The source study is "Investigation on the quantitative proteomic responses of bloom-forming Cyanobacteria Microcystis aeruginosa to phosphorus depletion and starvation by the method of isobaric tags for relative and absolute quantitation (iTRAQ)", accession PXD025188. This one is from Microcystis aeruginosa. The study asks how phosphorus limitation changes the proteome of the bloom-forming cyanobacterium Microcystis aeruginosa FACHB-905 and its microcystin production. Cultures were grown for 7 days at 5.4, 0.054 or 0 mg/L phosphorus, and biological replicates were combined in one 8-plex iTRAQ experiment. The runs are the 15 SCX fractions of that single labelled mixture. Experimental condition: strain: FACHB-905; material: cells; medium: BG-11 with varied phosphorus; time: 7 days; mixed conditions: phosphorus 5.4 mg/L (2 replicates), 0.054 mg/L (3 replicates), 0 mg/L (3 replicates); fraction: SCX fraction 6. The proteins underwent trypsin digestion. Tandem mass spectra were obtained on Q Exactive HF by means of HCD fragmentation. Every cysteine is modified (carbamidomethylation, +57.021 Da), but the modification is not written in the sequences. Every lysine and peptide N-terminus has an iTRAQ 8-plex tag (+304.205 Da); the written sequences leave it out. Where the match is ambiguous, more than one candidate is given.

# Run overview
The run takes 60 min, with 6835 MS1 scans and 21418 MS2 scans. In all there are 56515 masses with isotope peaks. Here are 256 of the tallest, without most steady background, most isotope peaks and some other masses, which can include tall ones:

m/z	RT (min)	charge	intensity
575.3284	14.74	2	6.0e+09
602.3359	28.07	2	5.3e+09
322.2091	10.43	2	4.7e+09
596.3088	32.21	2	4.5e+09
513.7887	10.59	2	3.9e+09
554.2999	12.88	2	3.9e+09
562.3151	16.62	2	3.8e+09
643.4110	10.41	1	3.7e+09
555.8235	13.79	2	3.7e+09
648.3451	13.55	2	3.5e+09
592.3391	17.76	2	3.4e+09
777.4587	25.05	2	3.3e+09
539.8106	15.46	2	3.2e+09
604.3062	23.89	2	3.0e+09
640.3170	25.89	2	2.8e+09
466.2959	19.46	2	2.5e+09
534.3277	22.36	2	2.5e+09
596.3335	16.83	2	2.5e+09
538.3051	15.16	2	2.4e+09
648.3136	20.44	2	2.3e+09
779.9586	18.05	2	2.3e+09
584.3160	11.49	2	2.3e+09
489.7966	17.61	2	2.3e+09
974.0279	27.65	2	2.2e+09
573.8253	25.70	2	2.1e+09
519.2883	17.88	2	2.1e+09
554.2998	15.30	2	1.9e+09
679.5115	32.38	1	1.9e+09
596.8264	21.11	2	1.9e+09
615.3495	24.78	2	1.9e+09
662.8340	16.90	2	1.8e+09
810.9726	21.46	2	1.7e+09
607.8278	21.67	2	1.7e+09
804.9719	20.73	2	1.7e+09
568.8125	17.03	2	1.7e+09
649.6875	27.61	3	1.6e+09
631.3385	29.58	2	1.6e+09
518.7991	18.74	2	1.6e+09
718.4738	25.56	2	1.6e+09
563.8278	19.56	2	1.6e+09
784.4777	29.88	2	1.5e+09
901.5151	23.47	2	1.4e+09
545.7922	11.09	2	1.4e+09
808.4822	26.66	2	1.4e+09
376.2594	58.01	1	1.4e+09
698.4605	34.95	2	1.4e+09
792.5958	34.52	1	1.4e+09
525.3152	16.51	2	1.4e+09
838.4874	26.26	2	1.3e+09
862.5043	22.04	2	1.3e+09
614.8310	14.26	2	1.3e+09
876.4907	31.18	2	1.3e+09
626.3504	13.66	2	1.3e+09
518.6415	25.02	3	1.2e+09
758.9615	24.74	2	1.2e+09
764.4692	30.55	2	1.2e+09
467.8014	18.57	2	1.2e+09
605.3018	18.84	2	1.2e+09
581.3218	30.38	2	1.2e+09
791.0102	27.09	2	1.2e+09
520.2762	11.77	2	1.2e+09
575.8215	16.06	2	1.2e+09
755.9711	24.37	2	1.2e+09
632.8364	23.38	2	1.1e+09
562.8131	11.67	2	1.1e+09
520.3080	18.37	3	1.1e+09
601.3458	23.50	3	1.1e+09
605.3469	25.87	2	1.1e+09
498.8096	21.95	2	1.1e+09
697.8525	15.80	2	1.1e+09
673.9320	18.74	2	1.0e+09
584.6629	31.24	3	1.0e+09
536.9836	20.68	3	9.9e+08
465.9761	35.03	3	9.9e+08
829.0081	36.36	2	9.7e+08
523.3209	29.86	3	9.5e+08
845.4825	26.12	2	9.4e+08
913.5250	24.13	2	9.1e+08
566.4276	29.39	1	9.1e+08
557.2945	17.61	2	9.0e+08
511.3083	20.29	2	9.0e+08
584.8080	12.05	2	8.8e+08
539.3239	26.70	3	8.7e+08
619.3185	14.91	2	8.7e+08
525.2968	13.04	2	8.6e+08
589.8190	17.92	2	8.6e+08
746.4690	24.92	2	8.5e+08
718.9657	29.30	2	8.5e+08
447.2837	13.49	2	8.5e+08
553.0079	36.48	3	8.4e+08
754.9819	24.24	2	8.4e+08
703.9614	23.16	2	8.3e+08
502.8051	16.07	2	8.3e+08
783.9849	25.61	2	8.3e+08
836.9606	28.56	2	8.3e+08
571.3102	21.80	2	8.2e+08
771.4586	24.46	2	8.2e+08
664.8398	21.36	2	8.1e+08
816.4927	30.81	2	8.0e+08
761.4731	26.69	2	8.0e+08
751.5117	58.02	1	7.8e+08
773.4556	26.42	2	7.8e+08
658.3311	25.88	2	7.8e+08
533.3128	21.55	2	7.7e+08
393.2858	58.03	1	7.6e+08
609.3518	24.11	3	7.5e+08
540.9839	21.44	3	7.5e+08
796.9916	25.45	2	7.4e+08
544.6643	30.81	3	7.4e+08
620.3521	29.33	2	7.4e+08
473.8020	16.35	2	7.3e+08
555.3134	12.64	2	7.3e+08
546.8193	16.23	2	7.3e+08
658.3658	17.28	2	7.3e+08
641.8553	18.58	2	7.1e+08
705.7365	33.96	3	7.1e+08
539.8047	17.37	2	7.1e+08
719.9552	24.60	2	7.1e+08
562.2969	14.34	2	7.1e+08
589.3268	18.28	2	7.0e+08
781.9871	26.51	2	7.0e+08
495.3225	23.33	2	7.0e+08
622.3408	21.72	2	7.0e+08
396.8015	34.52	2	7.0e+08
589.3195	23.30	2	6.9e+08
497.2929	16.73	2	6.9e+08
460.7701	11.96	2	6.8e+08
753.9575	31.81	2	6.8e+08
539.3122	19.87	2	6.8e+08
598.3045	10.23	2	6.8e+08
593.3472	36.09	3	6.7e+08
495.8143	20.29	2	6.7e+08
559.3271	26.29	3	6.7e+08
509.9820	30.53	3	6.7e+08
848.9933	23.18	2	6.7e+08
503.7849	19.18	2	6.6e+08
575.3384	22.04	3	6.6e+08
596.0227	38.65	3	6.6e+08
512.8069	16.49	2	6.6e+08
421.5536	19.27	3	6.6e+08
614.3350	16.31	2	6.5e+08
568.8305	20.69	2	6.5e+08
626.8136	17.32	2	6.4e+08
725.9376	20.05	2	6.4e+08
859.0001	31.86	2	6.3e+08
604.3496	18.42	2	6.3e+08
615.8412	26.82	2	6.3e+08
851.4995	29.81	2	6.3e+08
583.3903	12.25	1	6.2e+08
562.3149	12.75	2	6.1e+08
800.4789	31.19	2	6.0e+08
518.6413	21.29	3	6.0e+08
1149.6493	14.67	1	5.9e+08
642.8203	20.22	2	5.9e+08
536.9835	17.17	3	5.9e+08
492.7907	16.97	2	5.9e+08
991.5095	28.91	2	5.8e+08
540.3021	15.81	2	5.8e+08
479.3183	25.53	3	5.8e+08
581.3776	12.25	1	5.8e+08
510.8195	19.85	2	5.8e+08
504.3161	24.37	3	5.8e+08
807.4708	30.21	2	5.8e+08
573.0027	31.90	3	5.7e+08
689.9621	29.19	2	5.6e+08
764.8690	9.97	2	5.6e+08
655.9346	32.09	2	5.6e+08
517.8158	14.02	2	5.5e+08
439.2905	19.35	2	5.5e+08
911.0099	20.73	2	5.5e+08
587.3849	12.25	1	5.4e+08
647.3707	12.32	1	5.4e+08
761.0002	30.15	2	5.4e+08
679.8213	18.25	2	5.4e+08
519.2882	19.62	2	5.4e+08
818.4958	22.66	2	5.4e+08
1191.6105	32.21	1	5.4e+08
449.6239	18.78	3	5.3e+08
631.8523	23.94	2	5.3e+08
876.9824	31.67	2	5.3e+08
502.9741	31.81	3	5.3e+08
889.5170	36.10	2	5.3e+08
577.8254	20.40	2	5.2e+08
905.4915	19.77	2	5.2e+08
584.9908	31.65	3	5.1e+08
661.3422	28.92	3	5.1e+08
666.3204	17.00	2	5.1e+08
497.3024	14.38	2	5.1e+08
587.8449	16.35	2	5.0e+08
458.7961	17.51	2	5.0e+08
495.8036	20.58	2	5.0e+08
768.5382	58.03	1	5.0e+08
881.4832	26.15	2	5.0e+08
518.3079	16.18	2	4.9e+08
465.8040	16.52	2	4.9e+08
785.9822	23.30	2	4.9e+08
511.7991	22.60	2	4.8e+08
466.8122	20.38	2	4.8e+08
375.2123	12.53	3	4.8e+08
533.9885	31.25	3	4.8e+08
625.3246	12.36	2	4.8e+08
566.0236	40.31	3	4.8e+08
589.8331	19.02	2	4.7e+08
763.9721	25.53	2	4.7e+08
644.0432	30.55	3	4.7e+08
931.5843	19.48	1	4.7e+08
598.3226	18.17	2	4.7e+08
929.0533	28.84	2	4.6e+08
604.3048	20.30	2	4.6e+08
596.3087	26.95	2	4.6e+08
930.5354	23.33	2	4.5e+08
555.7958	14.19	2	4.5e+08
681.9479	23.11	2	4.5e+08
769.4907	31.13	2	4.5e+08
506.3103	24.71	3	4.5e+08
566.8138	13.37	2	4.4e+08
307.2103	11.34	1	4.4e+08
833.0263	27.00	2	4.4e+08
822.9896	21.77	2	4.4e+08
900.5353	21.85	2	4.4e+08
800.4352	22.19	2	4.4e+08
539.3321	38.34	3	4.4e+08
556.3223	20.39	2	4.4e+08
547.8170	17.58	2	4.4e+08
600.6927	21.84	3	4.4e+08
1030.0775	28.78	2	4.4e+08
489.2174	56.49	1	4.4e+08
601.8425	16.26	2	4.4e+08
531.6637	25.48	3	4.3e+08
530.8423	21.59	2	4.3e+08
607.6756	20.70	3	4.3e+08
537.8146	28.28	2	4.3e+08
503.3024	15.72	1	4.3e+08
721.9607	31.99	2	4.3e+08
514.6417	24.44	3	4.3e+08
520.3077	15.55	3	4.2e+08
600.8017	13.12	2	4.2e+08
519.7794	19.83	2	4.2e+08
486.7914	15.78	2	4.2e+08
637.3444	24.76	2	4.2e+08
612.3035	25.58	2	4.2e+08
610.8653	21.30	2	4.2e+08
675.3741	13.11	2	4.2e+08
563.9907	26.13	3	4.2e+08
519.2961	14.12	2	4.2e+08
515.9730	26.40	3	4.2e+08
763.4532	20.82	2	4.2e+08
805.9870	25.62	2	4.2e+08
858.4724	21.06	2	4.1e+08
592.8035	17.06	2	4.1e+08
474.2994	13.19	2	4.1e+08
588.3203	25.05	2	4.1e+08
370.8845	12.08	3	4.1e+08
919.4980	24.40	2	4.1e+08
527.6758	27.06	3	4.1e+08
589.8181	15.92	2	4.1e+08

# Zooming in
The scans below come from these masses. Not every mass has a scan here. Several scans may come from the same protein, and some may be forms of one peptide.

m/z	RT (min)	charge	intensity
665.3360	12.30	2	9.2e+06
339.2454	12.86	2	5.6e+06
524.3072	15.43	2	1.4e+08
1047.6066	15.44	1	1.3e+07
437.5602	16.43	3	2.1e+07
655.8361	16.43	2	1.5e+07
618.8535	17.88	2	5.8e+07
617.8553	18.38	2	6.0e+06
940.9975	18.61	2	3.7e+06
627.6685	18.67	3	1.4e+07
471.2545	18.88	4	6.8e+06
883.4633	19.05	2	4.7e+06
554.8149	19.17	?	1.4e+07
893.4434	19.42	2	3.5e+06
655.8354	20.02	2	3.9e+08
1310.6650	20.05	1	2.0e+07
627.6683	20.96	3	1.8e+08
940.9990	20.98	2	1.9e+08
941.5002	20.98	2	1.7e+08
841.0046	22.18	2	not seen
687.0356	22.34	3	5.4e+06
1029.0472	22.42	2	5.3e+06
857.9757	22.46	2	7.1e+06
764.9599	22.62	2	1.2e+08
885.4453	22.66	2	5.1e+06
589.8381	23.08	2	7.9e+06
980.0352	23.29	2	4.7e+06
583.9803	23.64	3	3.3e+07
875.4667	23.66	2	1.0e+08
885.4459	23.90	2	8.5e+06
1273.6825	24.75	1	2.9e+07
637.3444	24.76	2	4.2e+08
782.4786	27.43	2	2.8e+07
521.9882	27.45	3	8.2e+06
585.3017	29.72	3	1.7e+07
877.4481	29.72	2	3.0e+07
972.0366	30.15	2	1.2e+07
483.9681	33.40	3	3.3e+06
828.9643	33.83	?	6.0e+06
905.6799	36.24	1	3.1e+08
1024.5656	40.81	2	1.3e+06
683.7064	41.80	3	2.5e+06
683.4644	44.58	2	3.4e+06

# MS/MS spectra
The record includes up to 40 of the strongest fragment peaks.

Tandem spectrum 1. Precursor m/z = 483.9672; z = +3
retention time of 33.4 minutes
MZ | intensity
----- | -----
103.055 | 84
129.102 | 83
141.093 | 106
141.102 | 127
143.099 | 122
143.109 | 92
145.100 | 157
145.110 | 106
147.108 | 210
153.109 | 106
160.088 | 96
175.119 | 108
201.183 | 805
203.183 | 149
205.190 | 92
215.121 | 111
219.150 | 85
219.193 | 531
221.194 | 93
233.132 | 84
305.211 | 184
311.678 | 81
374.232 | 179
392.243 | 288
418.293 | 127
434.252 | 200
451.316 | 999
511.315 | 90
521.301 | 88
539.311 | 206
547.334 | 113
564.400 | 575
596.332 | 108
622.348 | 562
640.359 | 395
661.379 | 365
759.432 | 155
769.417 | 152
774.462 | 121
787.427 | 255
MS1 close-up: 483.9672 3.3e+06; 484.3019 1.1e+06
Peak assignments:
- y1, 451.316
- y2, 564.400
- b1, 392.243
- b2, 539.311
- b3, 640.359
- b4, 787.427
- b2-H2O, 521.301
- b3-H2O, 622.348
- b4-H2O, 769.417
- a2, 511.315
- a4, 759.432
- tag ion, 305.211
Peptide call: SFTFVLK, 0.99

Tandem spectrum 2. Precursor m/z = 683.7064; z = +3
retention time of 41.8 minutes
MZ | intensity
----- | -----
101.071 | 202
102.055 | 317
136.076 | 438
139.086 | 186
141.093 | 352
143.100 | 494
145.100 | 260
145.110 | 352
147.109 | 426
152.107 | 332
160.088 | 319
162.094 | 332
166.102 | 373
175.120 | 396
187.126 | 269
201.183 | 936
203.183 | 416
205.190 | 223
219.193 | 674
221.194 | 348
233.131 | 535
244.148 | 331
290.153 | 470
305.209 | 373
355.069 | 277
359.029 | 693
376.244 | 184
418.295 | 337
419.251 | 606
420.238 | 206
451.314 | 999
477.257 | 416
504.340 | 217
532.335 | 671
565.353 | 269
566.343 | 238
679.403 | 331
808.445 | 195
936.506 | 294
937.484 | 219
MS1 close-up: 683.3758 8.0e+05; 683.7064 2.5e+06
Peak assignments:
- y1, 451.314
- y2, 565.353
- b1, 419.251
- b2, 532.335
- b3, 679.403
- b4, 808.445
- b5, 937.484
- a2, 504.340
- immonium E, 102.055
- tag ion, 305.209
Peptide call: NIFQ(+0.98)EFGLTENK, 0.95

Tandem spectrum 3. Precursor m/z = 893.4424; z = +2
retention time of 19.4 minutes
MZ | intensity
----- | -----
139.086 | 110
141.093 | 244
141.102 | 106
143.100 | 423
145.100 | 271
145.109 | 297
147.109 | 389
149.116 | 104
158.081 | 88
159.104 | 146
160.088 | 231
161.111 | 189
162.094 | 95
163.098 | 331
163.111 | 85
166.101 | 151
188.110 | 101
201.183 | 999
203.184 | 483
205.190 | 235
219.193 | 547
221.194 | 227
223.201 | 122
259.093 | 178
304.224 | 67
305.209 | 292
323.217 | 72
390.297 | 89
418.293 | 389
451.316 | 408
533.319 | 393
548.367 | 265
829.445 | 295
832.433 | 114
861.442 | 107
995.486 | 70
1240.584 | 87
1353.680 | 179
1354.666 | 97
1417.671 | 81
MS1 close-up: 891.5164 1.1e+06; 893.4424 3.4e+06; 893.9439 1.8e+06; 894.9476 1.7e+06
Peak assignments:
- y1, 451.316
- b1, 418.293
- b2, 533.319
- b5-CH4SO, 832.433
- a1, 390.297
- precursor-CH4SO++, 861.442
Peptide call: IDM(+15.99)SEYM(+15.99)EK, 0.90

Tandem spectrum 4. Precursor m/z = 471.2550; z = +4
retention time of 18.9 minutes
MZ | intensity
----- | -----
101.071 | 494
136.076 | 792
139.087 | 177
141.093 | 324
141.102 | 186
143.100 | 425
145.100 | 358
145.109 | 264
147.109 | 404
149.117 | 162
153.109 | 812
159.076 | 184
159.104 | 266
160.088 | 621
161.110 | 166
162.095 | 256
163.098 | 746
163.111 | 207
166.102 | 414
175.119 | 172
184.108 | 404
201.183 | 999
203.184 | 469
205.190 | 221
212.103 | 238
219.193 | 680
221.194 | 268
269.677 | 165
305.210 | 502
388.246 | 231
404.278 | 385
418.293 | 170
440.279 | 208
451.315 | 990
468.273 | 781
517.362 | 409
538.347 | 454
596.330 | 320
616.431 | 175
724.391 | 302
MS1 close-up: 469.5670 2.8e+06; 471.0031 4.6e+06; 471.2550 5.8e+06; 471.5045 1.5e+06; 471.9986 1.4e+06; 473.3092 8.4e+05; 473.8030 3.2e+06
Peak assignments:
- y1, 451.315
- y2, 538.347
- y2++, 269.677
- b1, 468.273
- b2, 596.330
- b3, 724.391
- a1, 440.279
- immonium Q, 101.071
- immonium Y, 136.076
- tag ion, 305.210
Peptide call: YQQFGTAGN(+0.98)ASK picked at isotope +1, 0.35; or YQQFGTAGNASK picked at isotope +2, 0.15
The extra dalton could be deamidation or an isotope peak.

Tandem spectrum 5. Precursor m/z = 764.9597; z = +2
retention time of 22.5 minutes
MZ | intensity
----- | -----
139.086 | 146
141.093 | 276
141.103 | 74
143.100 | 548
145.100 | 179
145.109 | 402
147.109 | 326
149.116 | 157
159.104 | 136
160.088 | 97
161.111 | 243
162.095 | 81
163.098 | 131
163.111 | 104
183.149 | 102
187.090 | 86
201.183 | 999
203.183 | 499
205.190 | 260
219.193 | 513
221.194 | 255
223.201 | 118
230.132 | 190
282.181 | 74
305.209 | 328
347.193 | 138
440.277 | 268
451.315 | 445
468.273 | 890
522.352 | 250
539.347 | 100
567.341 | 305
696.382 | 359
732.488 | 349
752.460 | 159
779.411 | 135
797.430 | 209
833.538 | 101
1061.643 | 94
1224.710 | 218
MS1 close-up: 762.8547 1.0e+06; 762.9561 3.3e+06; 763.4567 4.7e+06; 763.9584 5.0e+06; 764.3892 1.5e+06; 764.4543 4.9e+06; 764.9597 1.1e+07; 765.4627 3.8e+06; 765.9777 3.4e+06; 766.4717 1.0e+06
Peak assignments:
- y1, 451.315
- y2, 522.352
- y4, 732.488
- y5, 833.538
- y7, 1061.643
- b1, 468.273
- b2, 567.341
- b3, 696.382
- b4, 797.430
- a1, 440.277
- a2, 539.347
- PIA internal, 282.181
- tag ion, 305.209
Peptide call: YVETPIAK, 0.99

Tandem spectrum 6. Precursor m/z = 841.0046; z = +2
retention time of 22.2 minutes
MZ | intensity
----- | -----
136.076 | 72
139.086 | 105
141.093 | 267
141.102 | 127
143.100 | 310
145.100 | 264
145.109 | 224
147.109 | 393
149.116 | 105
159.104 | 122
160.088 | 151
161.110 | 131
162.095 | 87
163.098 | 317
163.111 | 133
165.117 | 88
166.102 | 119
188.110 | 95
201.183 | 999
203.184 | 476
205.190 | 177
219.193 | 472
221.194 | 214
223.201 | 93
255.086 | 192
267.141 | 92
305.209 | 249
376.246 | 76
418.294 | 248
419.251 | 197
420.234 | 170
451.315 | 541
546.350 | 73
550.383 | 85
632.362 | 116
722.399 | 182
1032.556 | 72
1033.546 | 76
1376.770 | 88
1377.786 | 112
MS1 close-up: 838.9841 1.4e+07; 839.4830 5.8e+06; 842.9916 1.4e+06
Peak assignments:
- y1, 451.315
- y2, 550.383
- b1, 419.251
- b3, 632.362
- b7, 1032.556
- tag ion, 305.209
Peptide call: NVNVTAEVVK, 0.80

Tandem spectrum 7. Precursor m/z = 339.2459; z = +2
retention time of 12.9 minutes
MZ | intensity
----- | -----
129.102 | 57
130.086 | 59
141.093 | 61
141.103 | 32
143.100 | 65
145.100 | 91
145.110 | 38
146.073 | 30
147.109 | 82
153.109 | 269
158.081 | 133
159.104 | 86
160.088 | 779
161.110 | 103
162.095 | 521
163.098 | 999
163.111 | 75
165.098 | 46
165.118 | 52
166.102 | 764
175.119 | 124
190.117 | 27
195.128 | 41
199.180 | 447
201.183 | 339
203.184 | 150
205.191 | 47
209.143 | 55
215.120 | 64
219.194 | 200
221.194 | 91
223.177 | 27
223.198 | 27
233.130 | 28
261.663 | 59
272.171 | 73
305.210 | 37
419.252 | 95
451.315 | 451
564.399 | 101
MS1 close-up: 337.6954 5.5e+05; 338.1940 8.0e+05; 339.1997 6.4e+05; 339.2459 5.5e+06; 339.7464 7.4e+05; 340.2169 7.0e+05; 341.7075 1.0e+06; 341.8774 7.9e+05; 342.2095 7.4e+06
Peak assignments: none
Peptide call: no peptide assigned

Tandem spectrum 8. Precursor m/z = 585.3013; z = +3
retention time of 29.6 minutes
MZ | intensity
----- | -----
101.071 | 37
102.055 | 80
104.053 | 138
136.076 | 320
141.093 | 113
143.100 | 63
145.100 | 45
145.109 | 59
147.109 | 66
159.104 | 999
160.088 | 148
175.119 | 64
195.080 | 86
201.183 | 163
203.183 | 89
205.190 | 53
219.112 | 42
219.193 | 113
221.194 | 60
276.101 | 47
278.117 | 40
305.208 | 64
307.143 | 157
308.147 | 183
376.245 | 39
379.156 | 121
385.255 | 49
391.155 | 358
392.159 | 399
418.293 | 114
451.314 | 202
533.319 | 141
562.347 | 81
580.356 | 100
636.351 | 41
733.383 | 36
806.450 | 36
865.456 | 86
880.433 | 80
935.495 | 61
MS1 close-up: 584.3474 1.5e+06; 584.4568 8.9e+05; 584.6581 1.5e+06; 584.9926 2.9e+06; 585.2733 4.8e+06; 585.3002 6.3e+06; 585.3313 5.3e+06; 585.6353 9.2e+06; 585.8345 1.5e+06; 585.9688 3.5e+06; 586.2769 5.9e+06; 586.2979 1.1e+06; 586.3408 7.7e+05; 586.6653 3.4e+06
Against scan 3, the neutral mass is about 31.99 Da lighter. Recurring here: scan 3's b1, b2 and y1.
Peak assignments:
- y1, 451.314
- y2, 580.356
- b1, 418.293
- b2, 533.319
- b5, 880.433
- y2-H2O, 562.347
- b4-H2O, 733.383
- immonium E, 102.055
- immonium M, 104.053
- immonium Y, 136.076
- tag ion, 305.208
Peptide call: IDMSEYMEK, 0.99

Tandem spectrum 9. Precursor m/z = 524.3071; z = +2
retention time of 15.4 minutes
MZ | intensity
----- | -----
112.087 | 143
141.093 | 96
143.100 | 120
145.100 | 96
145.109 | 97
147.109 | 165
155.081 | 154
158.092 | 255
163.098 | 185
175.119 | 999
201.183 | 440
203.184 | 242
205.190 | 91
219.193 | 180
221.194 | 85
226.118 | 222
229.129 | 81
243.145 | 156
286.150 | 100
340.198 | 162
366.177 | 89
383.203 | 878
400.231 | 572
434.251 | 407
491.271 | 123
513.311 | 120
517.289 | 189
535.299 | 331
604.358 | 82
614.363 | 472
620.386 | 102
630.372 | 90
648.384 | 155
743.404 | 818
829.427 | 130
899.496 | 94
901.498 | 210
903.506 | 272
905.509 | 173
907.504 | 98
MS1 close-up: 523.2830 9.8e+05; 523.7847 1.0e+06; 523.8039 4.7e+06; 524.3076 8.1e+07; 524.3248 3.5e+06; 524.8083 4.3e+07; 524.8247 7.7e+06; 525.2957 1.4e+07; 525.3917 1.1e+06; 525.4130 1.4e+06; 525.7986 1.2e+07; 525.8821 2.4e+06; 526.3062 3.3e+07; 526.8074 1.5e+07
Peak assignments:
- y1, 175.119
- y4, 400.231
- y5, 513.311
- y6, 614.363
- b1, 434.251
- b2, 535.299
- b3, 648.384
- y1-NH3, 158.092
- y2-NH3, 229.129
- y3-NH3, 286.150
- y4-NH3, 383.203
- b2-H2O, 517.289
- b3-H2O, 630.372
- a3, 620.386
- PG internal, 155.081
- PGA internal, 226.118
- immonium R-NH3, 112.087
Peptide call: ETIPGAR, 0.95

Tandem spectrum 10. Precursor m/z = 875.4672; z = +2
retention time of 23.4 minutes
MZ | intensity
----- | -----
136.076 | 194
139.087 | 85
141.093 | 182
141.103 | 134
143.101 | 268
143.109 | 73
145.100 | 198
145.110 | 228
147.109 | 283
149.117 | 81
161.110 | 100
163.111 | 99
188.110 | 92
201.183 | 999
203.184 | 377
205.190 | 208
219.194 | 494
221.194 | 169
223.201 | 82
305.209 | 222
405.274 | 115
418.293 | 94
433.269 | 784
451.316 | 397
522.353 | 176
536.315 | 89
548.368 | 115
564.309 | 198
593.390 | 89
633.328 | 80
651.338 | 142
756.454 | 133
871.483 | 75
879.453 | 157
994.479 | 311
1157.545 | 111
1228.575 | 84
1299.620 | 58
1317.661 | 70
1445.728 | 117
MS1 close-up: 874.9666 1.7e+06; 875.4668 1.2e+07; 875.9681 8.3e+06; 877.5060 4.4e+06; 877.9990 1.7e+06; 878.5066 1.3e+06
Peak assignments:
- y1, 451.316
- y2, 522.353
- y3, 593.390
- y4, 756.454
- y5, 871.483
- y9, 1317.661
- b1, 433.269
- b2, 564.309
- b3, 651.338
- b5, 879.453
- b6, 994.479
- b7, 1157.545
- b8, 1228.575
- b9, 1299.620
- b3-H2O, 633.328
- a1, 405.274
- a2, 536.315
- immonium Y, 136.076
- tag ion, 305.209
Peptide call: QMSLDDYAAK, 0.99

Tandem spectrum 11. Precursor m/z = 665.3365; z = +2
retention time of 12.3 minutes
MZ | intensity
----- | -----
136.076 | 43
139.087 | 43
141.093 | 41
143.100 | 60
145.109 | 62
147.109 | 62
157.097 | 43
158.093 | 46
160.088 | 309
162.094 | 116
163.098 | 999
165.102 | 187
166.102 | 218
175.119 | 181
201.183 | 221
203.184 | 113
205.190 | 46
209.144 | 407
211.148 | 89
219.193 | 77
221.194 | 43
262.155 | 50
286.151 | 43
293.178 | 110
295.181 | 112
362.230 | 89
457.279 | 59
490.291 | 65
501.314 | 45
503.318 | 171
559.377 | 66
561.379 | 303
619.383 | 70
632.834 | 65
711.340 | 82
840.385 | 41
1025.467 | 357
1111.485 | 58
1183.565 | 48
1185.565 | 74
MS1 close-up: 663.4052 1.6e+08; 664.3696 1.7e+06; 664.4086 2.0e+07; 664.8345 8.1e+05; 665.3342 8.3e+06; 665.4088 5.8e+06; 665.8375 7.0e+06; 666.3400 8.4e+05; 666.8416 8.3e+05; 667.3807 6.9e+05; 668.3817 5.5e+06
Peak assignments:
- y1, 175.119
- y6, 711.340
- y7, 840.385
- b1, 362.230
- b2, 490.291
- y1-NH3, 158.093
- y2-NH3, 286.151
- immonium Y, 136.076
Peptide call: GQEYSGTQR, 0.90

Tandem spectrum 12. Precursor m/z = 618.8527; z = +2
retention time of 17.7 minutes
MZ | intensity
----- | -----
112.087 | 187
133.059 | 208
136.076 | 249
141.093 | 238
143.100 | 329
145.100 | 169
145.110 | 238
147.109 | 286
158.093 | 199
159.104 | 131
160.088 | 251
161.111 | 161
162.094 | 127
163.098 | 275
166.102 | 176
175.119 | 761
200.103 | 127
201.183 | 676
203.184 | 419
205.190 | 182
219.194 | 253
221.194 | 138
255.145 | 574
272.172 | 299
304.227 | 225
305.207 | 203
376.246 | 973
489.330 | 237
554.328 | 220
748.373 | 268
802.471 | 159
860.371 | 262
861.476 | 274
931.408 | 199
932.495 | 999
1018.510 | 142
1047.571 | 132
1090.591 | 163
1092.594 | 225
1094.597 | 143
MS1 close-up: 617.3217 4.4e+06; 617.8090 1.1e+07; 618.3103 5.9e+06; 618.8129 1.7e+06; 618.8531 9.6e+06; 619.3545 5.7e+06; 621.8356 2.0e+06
Peak assignments: none
Peptide call: none found

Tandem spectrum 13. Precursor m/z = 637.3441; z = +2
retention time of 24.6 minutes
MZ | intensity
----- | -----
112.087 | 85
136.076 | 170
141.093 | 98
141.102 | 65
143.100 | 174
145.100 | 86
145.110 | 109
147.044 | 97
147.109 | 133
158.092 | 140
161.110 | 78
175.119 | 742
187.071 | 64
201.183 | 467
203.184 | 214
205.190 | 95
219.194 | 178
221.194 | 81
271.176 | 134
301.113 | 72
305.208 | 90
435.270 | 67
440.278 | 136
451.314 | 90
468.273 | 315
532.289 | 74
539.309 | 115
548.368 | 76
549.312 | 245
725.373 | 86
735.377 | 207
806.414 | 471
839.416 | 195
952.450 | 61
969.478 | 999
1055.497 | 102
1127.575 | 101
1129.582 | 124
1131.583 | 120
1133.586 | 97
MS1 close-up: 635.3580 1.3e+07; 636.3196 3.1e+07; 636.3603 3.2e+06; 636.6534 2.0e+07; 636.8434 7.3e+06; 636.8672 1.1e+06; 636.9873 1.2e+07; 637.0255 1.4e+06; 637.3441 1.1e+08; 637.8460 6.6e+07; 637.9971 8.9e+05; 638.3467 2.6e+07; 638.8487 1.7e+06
Peak assignments:
- y1, 175.119
- y3, 435.270
- y4, 549.312
- y6, 735.377
- y7, 806.414
- b1, 468.273
- b2, 539.309
- b4, 725.373
- b5, 839.416
- y1-NH3, 158.092
- y2-NH3, 271.176
- y4-NH3, 532.289
- a1, 440.278
- GE internal, 187.071
- GEN internal, 301.113
- immonium R-NH3, 112.087
- immonium Y, 136.076
- tag ion, 305.208
Peptide call: YAGENFLR, 0.95

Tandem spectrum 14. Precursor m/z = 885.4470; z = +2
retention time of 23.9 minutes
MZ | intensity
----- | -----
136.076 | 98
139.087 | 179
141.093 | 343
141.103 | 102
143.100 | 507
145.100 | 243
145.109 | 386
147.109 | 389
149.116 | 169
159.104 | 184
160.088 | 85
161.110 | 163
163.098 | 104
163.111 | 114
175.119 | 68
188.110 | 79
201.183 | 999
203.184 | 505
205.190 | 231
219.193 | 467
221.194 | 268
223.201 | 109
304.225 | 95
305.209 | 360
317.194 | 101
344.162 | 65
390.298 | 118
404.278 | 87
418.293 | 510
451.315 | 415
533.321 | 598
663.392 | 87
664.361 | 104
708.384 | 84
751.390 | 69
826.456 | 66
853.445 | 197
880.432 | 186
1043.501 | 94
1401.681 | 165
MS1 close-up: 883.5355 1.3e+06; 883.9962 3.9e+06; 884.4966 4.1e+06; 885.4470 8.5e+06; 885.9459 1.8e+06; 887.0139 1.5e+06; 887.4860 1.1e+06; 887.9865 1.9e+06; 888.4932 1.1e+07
Relative to scan 3, this peptide measures about 15.99 Da lighter. The peaks in common include that scan's b1, b2 and y1.
Peak assignments:
- y1, 451.315
- b1, 418.293
- b2, 533.321
- b3, 664.361
- b4, 751.390
- b5, 880.432
- b6, 1043.501
- y3-CH4SO, 663.392
- y4-CH4SO, 826.456
- a1, 390.298
- precursor-CH4SO++, 853.445
- immonium Y, 136.076
- tag ion, 305.209
Peptide call: IDMSEYM(+15.99)EK, 0.99

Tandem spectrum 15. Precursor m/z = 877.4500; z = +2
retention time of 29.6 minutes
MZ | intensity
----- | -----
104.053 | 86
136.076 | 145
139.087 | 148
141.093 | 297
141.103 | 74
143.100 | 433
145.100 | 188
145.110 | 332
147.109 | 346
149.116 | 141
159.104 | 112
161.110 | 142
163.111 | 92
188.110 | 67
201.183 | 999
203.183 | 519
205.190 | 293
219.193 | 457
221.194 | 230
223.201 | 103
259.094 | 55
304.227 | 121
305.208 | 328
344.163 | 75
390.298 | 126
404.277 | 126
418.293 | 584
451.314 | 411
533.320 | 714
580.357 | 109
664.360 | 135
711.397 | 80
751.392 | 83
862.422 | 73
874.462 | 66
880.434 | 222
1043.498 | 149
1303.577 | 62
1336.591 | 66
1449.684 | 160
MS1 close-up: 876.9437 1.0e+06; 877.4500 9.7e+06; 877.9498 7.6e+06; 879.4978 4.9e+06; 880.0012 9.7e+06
The same neutral mass as scan 8, in a different charge state and at about the same time. Recurring here: that scan's b1, b2, b5, y1 and y2.
Peak assignments:
- y1, 451.314
- y2, 580.357
- y3, 711.397
- y4, 874.462
- y8, 1336.591
- b1, 418.293
- b2, 533.320
- b3, 664.360
- b4, 751.392
- b5, 880.434
- b6, 1043.498
- b8, 1303.577
- b5-H2O, 862.422
- a1, 390.298
- immonium M, 104.053
- immonium Y, 136.076
- tag ion, 305.208
Peptide call: IDMSEYMEK, 0.99

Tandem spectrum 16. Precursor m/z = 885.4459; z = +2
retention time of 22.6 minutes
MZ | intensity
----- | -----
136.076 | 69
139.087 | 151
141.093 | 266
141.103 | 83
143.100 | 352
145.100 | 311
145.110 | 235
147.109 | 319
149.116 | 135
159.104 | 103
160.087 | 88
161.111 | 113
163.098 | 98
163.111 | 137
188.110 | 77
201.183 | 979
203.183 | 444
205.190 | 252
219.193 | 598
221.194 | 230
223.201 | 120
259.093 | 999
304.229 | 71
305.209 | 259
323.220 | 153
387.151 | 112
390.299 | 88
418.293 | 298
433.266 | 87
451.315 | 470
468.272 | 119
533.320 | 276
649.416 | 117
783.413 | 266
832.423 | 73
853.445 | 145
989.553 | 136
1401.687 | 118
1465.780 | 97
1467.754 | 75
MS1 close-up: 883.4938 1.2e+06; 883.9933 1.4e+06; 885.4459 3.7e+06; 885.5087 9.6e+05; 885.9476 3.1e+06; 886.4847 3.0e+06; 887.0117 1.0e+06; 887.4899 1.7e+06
Peak assignments:
- y1, 451.315
- b1, 418.293
- b2, 533.320
- a1, 390.299
- precursor-CH4SO++, 853.445
- immonium Y, 136.076
Peptide call: IDMSEYM(+15.99)EK, 0.45; or IDM(+15.99)SEYMEK, 0.40
The doubt is over which residue is modified.

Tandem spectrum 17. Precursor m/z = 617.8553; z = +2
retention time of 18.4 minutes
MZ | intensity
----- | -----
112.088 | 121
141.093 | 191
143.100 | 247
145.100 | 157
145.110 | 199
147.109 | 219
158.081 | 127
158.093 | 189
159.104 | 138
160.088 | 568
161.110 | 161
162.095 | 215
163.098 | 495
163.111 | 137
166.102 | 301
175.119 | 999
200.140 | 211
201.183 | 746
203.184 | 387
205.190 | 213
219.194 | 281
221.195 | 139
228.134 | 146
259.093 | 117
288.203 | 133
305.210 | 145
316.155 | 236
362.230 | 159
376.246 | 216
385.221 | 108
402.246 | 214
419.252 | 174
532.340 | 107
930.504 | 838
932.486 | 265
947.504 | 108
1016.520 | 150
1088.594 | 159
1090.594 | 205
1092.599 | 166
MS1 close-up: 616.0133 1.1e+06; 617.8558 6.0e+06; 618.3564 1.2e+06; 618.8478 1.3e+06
Peak assignments:
- y1, 175.119
- y2, 288.203
- y3, 402.246
- b2, 419.252
- b3, 532.340
- b7, 947.504
- y1-NH3, 158.093
- y3-NH3, 385.221
- immonium R-NH3, 112.088
Peptide call: GGLTAENIR, 0.99

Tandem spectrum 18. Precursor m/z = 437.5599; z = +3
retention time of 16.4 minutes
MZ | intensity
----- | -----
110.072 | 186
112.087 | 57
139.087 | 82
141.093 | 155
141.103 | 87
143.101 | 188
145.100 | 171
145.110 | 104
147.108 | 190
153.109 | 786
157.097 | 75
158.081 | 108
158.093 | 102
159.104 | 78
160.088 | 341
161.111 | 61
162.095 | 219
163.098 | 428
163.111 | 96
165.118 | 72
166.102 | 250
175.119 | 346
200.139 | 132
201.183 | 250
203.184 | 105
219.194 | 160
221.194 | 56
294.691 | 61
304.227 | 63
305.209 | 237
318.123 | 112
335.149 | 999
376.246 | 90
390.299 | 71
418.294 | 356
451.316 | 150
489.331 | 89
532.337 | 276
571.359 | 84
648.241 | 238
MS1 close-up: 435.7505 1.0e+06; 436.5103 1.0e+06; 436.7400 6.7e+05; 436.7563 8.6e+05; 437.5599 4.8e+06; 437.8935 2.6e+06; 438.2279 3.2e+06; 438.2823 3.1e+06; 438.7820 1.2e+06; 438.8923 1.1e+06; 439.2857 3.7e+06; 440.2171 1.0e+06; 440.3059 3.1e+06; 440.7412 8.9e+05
Peak assignments:
- y1, 175.119
- y2, 335.149
- b1, 418.294
- b2, 532.337
- y1-NH3, 158.093
- y2-NH3, 318.123
- y5-H2O, 648.241
- a1, 390.299
- immonium R-NH3, 112.087
Peptide call: INIDTDCR, 0.95

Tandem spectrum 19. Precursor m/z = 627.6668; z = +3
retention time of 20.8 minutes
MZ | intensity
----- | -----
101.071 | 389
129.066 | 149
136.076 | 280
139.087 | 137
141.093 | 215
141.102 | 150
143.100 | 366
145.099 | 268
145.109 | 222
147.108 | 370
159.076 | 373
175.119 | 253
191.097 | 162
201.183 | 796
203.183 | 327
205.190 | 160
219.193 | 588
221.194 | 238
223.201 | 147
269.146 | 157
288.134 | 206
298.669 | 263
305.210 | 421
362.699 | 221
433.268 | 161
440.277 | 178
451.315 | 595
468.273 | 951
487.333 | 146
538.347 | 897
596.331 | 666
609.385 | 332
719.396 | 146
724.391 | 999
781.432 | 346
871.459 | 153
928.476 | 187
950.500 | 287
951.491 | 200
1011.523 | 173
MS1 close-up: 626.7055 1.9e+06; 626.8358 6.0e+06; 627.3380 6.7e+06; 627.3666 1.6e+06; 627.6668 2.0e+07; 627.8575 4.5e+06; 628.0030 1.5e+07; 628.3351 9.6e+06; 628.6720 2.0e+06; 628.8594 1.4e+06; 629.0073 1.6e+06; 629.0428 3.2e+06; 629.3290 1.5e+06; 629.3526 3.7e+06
Peak assignments:
- y1, 451.315
- y2, 538.347
- y3, 609.385
- y5, 781.432
- b1, 468.273
- b2, 596.331
- b3, 724.391
- b4, 871.459
- b5, 928.476
- b6-H2O, 1011.523
- a1, 440.277
- AG internal, 129.066
- GT internal, 159.076
- immonium Q, 101.071
- immonium Y, 136.076
- tag ion, 305.210
Peptide call: YQQFGTAGN(+0.98)ASK, 0.95

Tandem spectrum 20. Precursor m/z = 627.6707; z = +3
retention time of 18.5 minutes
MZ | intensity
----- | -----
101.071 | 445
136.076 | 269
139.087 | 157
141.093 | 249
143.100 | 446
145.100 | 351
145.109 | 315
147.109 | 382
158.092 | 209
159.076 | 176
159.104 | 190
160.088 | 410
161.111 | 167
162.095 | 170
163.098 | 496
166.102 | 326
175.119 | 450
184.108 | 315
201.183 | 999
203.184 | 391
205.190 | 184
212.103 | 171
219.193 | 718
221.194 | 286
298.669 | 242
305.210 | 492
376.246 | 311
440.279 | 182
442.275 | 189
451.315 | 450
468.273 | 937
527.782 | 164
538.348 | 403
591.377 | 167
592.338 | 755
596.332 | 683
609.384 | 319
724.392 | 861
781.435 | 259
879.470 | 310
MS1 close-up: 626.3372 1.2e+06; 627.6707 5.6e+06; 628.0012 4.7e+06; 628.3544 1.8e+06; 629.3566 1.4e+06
The same precursor as scan 19, but 2 min earlier. The peaks in common include that scan's b1, b2, b3, y1, y2, y3 and y5.
Peak assignments:
- y1, 451.315
- y2, 538.348
- y3, 609.384
- y5, 781.435
- b1, 468.273
- b2, 596.332
- b3, 724.392
- y3-H2O, 591.377
- a1, 440.279
- immonium Q, 101.071
- immonium Y, 136.076
- tag ion, 305.210
Peptide call: YQQFGTAGN(+0.98)ASK, 0.90

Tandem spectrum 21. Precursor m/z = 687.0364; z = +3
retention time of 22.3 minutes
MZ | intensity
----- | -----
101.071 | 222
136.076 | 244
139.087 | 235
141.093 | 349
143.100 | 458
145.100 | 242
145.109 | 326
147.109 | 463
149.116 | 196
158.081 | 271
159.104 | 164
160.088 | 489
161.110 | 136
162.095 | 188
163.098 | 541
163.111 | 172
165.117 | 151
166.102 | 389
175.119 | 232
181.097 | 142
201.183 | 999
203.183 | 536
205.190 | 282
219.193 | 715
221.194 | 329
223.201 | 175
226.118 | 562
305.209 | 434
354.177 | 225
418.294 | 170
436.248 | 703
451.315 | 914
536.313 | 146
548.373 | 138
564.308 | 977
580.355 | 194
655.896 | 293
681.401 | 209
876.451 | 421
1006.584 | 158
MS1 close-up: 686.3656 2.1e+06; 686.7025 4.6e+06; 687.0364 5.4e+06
Peak assignments:
- y1, 451.315
- y2, 580.355
- y3, 681.401
- b1, 436.248
- b2, 564.308
- b5, 876.451
- a2, 536.313
- PQQ internal, 354.177
- immonium Q, 101.071
- tag ion, 305.209
Peptide call: MQPTNPQQFTEK picked at isotope +2, 0.98

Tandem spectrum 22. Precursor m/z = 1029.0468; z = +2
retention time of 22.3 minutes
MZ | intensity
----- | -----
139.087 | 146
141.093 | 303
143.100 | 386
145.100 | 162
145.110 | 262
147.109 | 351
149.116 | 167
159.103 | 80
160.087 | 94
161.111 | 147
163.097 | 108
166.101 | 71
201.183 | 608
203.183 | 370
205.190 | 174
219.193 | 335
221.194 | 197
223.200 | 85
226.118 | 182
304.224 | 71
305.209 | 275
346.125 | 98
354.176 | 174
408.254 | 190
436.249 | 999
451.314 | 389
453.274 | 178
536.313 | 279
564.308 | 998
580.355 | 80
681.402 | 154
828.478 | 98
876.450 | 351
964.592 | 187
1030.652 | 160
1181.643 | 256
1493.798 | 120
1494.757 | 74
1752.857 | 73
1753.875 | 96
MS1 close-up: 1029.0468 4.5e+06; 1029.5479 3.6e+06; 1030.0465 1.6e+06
Peak assignments:
- y1, 451.314
- y2, 580.355
- y3, 681.402
- y4, 828.478
- y7, 1181.643
- y10, 1493.798
- b1, 436.249
- b2, 564.308
- b5, 876.450
- a1, 408.254
- a2, 536.313
- QP internal, 226.118
- PQQ internal, 354.176
- tag ion, 305.209
Peptide call: MQPTNPQQFTEK, 0.99

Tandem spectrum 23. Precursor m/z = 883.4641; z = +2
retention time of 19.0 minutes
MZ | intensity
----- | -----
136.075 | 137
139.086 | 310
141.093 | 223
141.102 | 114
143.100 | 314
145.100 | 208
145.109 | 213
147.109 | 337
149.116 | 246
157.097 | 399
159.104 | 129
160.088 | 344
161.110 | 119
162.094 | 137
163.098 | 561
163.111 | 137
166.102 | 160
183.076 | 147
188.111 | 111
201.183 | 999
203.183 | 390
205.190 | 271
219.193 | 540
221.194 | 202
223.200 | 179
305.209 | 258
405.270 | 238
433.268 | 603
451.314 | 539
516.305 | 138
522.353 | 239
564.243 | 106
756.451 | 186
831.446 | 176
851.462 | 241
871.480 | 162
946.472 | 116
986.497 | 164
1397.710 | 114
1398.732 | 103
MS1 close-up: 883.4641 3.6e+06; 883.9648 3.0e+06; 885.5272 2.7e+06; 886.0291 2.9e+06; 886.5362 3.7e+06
Against scan 10, the neutral mass is about 15.99 Da heavier. The peaks in common include that scan's b1, y1, y2, y4 and y5.
Peak assignments:
- y1, 451.314
- y2, 522.353
- y4, 756.451
- y5, 871.480
- y6, 986.497
- b1, 433.268
- b2-CH4SO, 516.305
- b5-CH4SO, 831.446
- b6-CH4SO, 946.472
- a1, 405.270
- precursor-CH4SO++, 851.462
- immonium Y, 136.075
- tag ion, 305.209
Peptide call: QM(+15.99)SLDDYAAK, 0.99

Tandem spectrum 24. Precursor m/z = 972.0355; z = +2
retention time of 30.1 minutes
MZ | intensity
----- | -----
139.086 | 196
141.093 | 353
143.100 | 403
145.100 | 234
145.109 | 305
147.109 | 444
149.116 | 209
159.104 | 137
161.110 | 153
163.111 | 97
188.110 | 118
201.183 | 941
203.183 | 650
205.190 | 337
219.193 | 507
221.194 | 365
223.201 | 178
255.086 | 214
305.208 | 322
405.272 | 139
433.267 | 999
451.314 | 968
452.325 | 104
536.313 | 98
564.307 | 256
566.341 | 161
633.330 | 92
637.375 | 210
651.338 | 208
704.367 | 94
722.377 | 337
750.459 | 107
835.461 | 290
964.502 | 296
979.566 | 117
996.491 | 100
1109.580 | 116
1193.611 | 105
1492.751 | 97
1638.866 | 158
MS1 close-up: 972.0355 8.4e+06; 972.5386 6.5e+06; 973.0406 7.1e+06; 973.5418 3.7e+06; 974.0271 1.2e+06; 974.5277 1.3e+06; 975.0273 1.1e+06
Peak assignments:
- y1, 451.314
- y2, 566.341
- y3, 637.375
- y4, 750.459
- y6, 979.566
- b1, 433.267
- b2, 564.307
- b3, 651.338
- b4, 722.377
- b5, 835.461
- b6, 964.502
- b8, 1193.611
- b11, 1492.751
- b3-H2O, 633.330
- b4-H2O, 704.367
- a1, 405.272
- a2, 536.313
- tag ion, 305.208
Peptide call: QMSALETQLADK, 0.99

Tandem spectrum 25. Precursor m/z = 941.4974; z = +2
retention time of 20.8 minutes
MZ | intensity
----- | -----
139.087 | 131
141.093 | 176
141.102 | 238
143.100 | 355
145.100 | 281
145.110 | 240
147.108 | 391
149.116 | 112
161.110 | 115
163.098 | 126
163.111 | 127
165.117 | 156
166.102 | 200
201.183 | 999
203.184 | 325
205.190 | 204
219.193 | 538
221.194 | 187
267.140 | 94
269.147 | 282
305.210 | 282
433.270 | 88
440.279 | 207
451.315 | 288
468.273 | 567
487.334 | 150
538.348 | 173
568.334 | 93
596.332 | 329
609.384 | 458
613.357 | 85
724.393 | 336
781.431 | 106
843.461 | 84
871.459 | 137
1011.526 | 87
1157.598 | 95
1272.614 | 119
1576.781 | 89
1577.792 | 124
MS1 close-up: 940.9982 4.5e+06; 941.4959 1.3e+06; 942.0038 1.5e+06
Peak assignments:
- y1, 451.315
- y2, 538.348
- y3, 609.384
- y5, 781.431
- b1, 468.273
- b2, 596.332
- b3, 724.393
- b4, 871.459
- b9, 1272.614
- a1, 440.279
- a2, 568.334
- a4, 843.461
- tag ion, 305.210
Peptide call: YQQFGTAGN(+0.98)ASK picked at isotope +1, 0.90

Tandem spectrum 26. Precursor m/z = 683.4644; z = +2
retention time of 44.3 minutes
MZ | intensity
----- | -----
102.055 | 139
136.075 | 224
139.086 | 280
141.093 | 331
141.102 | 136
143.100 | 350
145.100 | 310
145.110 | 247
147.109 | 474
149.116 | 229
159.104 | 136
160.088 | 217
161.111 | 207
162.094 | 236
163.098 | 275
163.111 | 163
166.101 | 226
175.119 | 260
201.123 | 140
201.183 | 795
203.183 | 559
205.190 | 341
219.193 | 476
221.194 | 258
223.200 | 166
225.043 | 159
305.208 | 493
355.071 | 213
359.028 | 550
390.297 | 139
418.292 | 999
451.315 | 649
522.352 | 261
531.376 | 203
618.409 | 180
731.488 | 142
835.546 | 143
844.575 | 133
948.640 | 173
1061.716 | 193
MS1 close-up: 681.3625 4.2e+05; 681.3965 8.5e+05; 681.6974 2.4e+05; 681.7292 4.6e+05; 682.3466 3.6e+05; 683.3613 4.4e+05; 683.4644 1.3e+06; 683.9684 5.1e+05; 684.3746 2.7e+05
Peak assignments:
- y1, 451.315
- y2, 522.352
- y5, 835.546
- y6, 948.640
- b1, 418.292
- b2, 531.376
- b3, 618.409
- b4, 731.488
- b5, 844.575
- a1, 390.297
- tag ion, 305.208
Peptide call: ILSLLAK, 0.50; or LLSILAK, 0.50
The sequence fits with Ile and with Leu.

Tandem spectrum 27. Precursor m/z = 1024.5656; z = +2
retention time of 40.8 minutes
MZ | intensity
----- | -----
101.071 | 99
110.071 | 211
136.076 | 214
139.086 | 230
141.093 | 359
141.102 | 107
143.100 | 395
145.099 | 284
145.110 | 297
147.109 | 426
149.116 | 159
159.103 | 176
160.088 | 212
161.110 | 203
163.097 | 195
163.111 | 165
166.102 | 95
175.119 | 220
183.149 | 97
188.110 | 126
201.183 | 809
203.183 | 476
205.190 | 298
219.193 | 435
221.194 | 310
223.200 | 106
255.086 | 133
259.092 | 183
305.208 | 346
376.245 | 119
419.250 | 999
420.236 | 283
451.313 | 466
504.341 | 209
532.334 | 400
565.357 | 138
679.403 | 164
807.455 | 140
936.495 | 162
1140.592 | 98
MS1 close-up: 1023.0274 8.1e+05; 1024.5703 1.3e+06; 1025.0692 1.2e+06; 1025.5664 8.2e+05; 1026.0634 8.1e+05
Relative to scan 2, this peptide measures about 0.98 Da lighter. The peaks in common include that scan's b1, b2, b3, y1 and y2. Moved by the same mass: scan 2's b4 to 807.455, b5 to 936.495.
Peak assignments:
- y1, 451.313
- y2, 565.357
- b1, 419.250
- b2, 532.334
- b3, 679.403
- b4, 807.455
- b5, 936.495
- b7, 1140.592
- a2, 504.341
- immonium Q, 101.071
- tag ion, 305.208
Peptide call: NIFQEFGLTENK, 0.95

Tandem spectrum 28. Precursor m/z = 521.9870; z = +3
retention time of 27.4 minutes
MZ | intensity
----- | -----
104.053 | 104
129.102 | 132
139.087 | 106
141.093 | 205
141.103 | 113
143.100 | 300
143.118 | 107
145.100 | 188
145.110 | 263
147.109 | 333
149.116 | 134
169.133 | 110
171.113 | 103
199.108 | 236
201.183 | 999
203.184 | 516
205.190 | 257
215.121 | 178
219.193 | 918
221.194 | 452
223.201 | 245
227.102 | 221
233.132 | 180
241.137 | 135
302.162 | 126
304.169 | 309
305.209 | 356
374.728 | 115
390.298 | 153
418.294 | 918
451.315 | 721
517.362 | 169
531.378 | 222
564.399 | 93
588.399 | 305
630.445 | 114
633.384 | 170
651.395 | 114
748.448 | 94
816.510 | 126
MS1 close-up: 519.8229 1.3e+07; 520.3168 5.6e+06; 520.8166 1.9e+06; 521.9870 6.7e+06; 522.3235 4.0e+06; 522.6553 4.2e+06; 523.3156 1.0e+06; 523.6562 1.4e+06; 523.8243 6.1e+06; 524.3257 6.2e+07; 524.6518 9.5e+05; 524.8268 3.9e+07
Peak assignments:
- y1, 451.315
- y4, 748.448
- y4++, 374.728
- b1, 418.294
- b2, 531.378
- b3, 588.399
- b5, 816.510
- a1, 390.298
- tag ion, 305.209
Peptide call: LLGEVEPAK, 0.45; or LLGEVPEAK, 0.10
These differ by one swap of neighbours.

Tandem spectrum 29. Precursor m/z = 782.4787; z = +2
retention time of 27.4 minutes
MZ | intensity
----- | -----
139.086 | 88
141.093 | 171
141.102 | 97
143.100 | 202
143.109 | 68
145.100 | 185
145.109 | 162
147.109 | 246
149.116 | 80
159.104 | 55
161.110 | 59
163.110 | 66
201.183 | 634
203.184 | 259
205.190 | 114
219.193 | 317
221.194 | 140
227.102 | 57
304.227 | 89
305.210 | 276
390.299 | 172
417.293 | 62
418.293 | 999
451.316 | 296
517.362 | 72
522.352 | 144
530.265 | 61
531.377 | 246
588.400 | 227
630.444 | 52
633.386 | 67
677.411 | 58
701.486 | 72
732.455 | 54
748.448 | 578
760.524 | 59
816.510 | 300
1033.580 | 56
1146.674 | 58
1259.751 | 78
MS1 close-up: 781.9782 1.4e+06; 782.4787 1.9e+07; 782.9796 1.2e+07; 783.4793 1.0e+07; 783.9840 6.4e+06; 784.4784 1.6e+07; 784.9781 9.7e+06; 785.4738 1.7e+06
Peak assignments:
- y1, 451.316
- y2, 522.352
- y4, 748.448
- y7, 1033.580
- b1, 418.293
- b2, 531.377
- b3, 588.400
- b5, 816.510
- a1, 390.299
- EP internal, 227.102
- tag ion, 305.210
Peptide call: LLGEVEPAK, 0.55; or LLGEVPEAK, 0.25
These differ by one swap of neighbours.

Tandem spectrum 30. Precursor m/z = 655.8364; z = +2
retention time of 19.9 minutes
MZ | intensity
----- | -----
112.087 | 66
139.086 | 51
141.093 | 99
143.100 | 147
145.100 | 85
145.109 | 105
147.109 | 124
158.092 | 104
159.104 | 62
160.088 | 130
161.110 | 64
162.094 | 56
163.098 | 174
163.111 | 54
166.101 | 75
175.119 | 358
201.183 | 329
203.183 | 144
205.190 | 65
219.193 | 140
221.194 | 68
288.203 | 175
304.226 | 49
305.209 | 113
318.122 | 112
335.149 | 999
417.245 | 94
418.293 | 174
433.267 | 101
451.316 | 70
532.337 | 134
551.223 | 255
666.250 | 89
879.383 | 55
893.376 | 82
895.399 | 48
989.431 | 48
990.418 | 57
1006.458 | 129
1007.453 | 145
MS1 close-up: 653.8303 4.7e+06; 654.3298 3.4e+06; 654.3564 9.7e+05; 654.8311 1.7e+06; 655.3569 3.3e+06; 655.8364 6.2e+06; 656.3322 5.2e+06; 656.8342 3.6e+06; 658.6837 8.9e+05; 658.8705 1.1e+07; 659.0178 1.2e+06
Same neutral mass as scan 18, in a different charge state, but 4 min later. Shared peaks include that scan's b1, b2, y1 and y2.
Peak assignments:
- y1, 175.119
- y2, 335.149
- y4, 551.223
- y5, 666.250
- y7, 893.376
- b1, 418.293
- b2, 532.337
- y1-NH3, 158.092
- y2-NH3, 318.122
- immonium R-NH3, 112.087
Peptide call: INIDTDCR, 0.99

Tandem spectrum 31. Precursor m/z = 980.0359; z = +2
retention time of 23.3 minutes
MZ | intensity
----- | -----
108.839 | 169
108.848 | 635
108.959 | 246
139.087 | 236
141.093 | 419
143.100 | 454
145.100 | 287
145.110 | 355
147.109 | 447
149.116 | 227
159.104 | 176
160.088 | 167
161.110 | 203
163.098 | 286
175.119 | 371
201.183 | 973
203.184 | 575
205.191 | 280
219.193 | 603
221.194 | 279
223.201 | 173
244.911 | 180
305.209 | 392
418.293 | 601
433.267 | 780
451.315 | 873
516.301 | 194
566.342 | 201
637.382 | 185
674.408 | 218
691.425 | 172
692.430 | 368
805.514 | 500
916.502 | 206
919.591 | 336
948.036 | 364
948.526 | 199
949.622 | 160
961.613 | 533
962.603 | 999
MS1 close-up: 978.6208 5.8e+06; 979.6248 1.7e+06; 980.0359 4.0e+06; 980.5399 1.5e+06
Compared with scan 24, the neutral mass is about 16.00 Da heavier. Recurring here: scan 24's b1, y1, y2 and y3.
Peak assignments:
- y1, 451.315
- y2, 566.342
- y3, 637.382
- b1, 433.267
- b6-CH4SO, 916.502
- precursor-CH4SO++, 948.036
Peptide call: QM(+15.99)SALETQLADK, 0.90

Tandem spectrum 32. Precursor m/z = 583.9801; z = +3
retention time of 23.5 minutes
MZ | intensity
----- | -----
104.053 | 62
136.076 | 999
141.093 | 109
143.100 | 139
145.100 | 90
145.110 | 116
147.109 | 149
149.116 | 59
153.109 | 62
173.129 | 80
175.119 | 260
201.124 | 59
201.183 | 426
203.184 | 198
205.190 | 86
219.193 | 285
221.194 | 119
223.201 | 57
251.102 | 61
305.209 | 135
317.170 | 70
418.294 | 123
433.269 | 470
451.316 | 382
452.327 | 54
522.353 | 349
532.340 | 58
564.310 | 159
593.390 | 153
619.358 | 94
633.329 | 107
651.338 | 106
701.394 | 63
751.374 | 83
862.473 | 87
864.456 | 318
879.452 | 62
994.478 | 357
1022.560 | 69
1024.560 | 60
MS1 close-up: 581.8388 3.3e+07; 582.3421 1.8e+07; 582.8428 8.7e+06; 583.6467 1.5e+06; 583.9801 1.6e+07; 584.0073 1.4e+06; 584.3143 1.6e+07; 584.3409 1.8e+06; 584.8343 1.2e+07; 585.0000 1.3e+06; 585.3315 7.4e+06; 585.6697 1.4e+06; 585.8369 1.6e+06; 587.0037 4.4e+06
Same neutral mass as scan 10, in a different charge state and at about the same time. The peaks in common include that scan's b1, b2, b3, b5, b6, y1, y2 and y3.
Peak assignments:
- y1, 451.316
- y2, 522.353
- y3, 593.390
- b1, 433.269
- b2, 564.310
- b3, 651.338
- b5, 879.452
- b6, 994.478
- b3-H2O, 633.329
- SL-CO internal, 173.129
- SL internal, 201.124
- immonium M, 104.053
- immonium Y, 136.076
- tag ion, 305.209
Peptide call: QMSLDDYAAK, 0.99

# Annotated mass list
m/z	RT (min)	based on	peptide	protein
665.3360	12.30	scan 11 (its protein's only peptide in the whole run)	GQEYSGTQR	Thioredoxin-like (B0JJS3) (rests on one peptide)
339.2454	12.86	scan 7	unassigned	-
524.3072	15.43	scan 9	ETIPGAR	dapB
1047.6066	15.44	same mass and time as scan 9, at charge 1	ETIPGAR	dapB
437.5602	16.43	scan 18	INIDTDCR	fbaA
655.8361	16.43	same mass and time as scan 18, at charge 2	INIDTDCR	fbaA
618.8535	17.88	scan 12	unassigned	-
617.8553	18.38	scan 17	GGLTAENIR	dapB
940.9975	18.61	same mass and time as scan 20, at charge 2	YQQFGTAGN(+0.98)ASK	fbaA
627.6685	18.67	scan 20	YQQFGTAGN(+0.98)ASK	fbaA
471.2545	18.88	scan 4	YQQFGTAGN(+0.98)ASK picked at isotope +1 (only a guess)	fbaA, if the peptide is right
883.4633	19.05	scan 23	QM(+15.99)SLDDYAAK	fbaA
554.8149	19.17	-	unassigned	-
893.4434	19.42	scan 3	IDM(+15.99)SEYM(+15.99)EK	clpB1
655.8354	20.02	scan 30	INIDTDCR	fbaA
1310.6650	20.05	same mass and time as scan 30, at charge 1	INIDTDCR	fbaA
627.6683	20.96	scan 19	YQQFGTAGN(+0.98)ASK	fbaA
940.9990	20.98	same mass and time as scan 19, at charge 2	YQQFGTAGN(+0.98)ASK	fbaA
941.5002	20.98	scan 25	YQQFGTAGN(+0.98)ASK picked at isotope +1	fbaA
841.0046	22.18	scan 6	NVNVTAEVVK (uncertain)	fbaA, if the peptide is right
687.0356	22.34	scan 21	MQPTNPQQFTEK picked at isotope +2	clpB1
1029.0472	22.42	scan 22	MQPTNPQQFTEK	clpB1
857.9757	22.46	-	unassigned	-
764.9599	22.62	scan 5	YVETPIAK	clpB1
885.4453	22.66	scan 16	IDMSEYM(+15.99)EK (site uncertain)	clpB1
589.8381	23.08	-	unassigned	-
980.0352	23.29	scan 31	QM(+15.99)SALETQLADK	clpB1
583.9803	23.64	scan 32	QMSLDDYAAK	fbaA
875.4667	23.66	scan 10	QMSLDDYAAK	fbaA
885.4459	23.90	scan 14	IDMSEYM(+15.99)EK	clpB1
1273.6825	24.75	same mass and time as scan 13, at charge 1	YAGENFLR	fbaA
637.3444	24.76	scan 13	YAGENFLR	fbaA
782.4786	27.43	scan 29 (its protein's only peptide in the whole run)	LLGEVEPAK (uncertain)	CRISPR-associated TM1814 family protein (B0JKW7), if the peptide is right (rests on one peptide)
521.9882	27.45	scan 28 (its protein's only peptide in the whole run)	LLGEVEPAK (only a guess)	CRISPR-associated TM1814 family protein (B0JKW7), if the peptide is right (rests on one peptide)
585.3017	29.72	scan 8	IDMSEYMEK	clpB1
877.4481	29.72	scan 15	IDMSEYMEK	clpB1
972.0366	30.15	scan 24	QMSALETQLADK	clpB1
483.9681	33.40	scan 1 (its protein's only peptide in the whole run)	SFTFVLK	rplK (rests on one peptide)
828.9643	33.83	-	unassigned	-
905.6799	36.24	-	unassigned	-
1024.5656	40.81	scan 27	NIFQEFGLTENK	clpB1
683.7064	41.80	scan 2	NIFQ(+0.98)EFGLTENK	clpB1
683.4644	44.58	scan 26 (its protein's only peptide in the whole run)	ILSLLAK (I or L uncertain)	Peptidase M50 (B0JYE9) (rests on one peptide)

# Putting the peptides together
- Scans 2, 3, 5, 8, 14, 15, 16, 21, 22, 24, 27 and 31: 5 peptides of Chaperone protein ClpB (clpB1, B0JKF2). These scans cover residues 1-12, 126-137, 514-525, 638-646 and 831-838 of its 872 residues.
- Scans 9 and 17: 2 peptides of 4-hydroxy-tetrahydrodipicolinate reductase (dapB, B0JU93). These scans cover residues 200-215 of its 276 residues.
- Scans 10, 13, 18, 19, 20, 23, 25, 30 and 32: 4 peptides of Fructose-1,6-bisphosphate aldolase (fbaA, B0JLP5). These scans cover residues 56-63, 274-281, 320-331 and 334-343 of its 359 residues. Scans 4 and 6 may belong here too.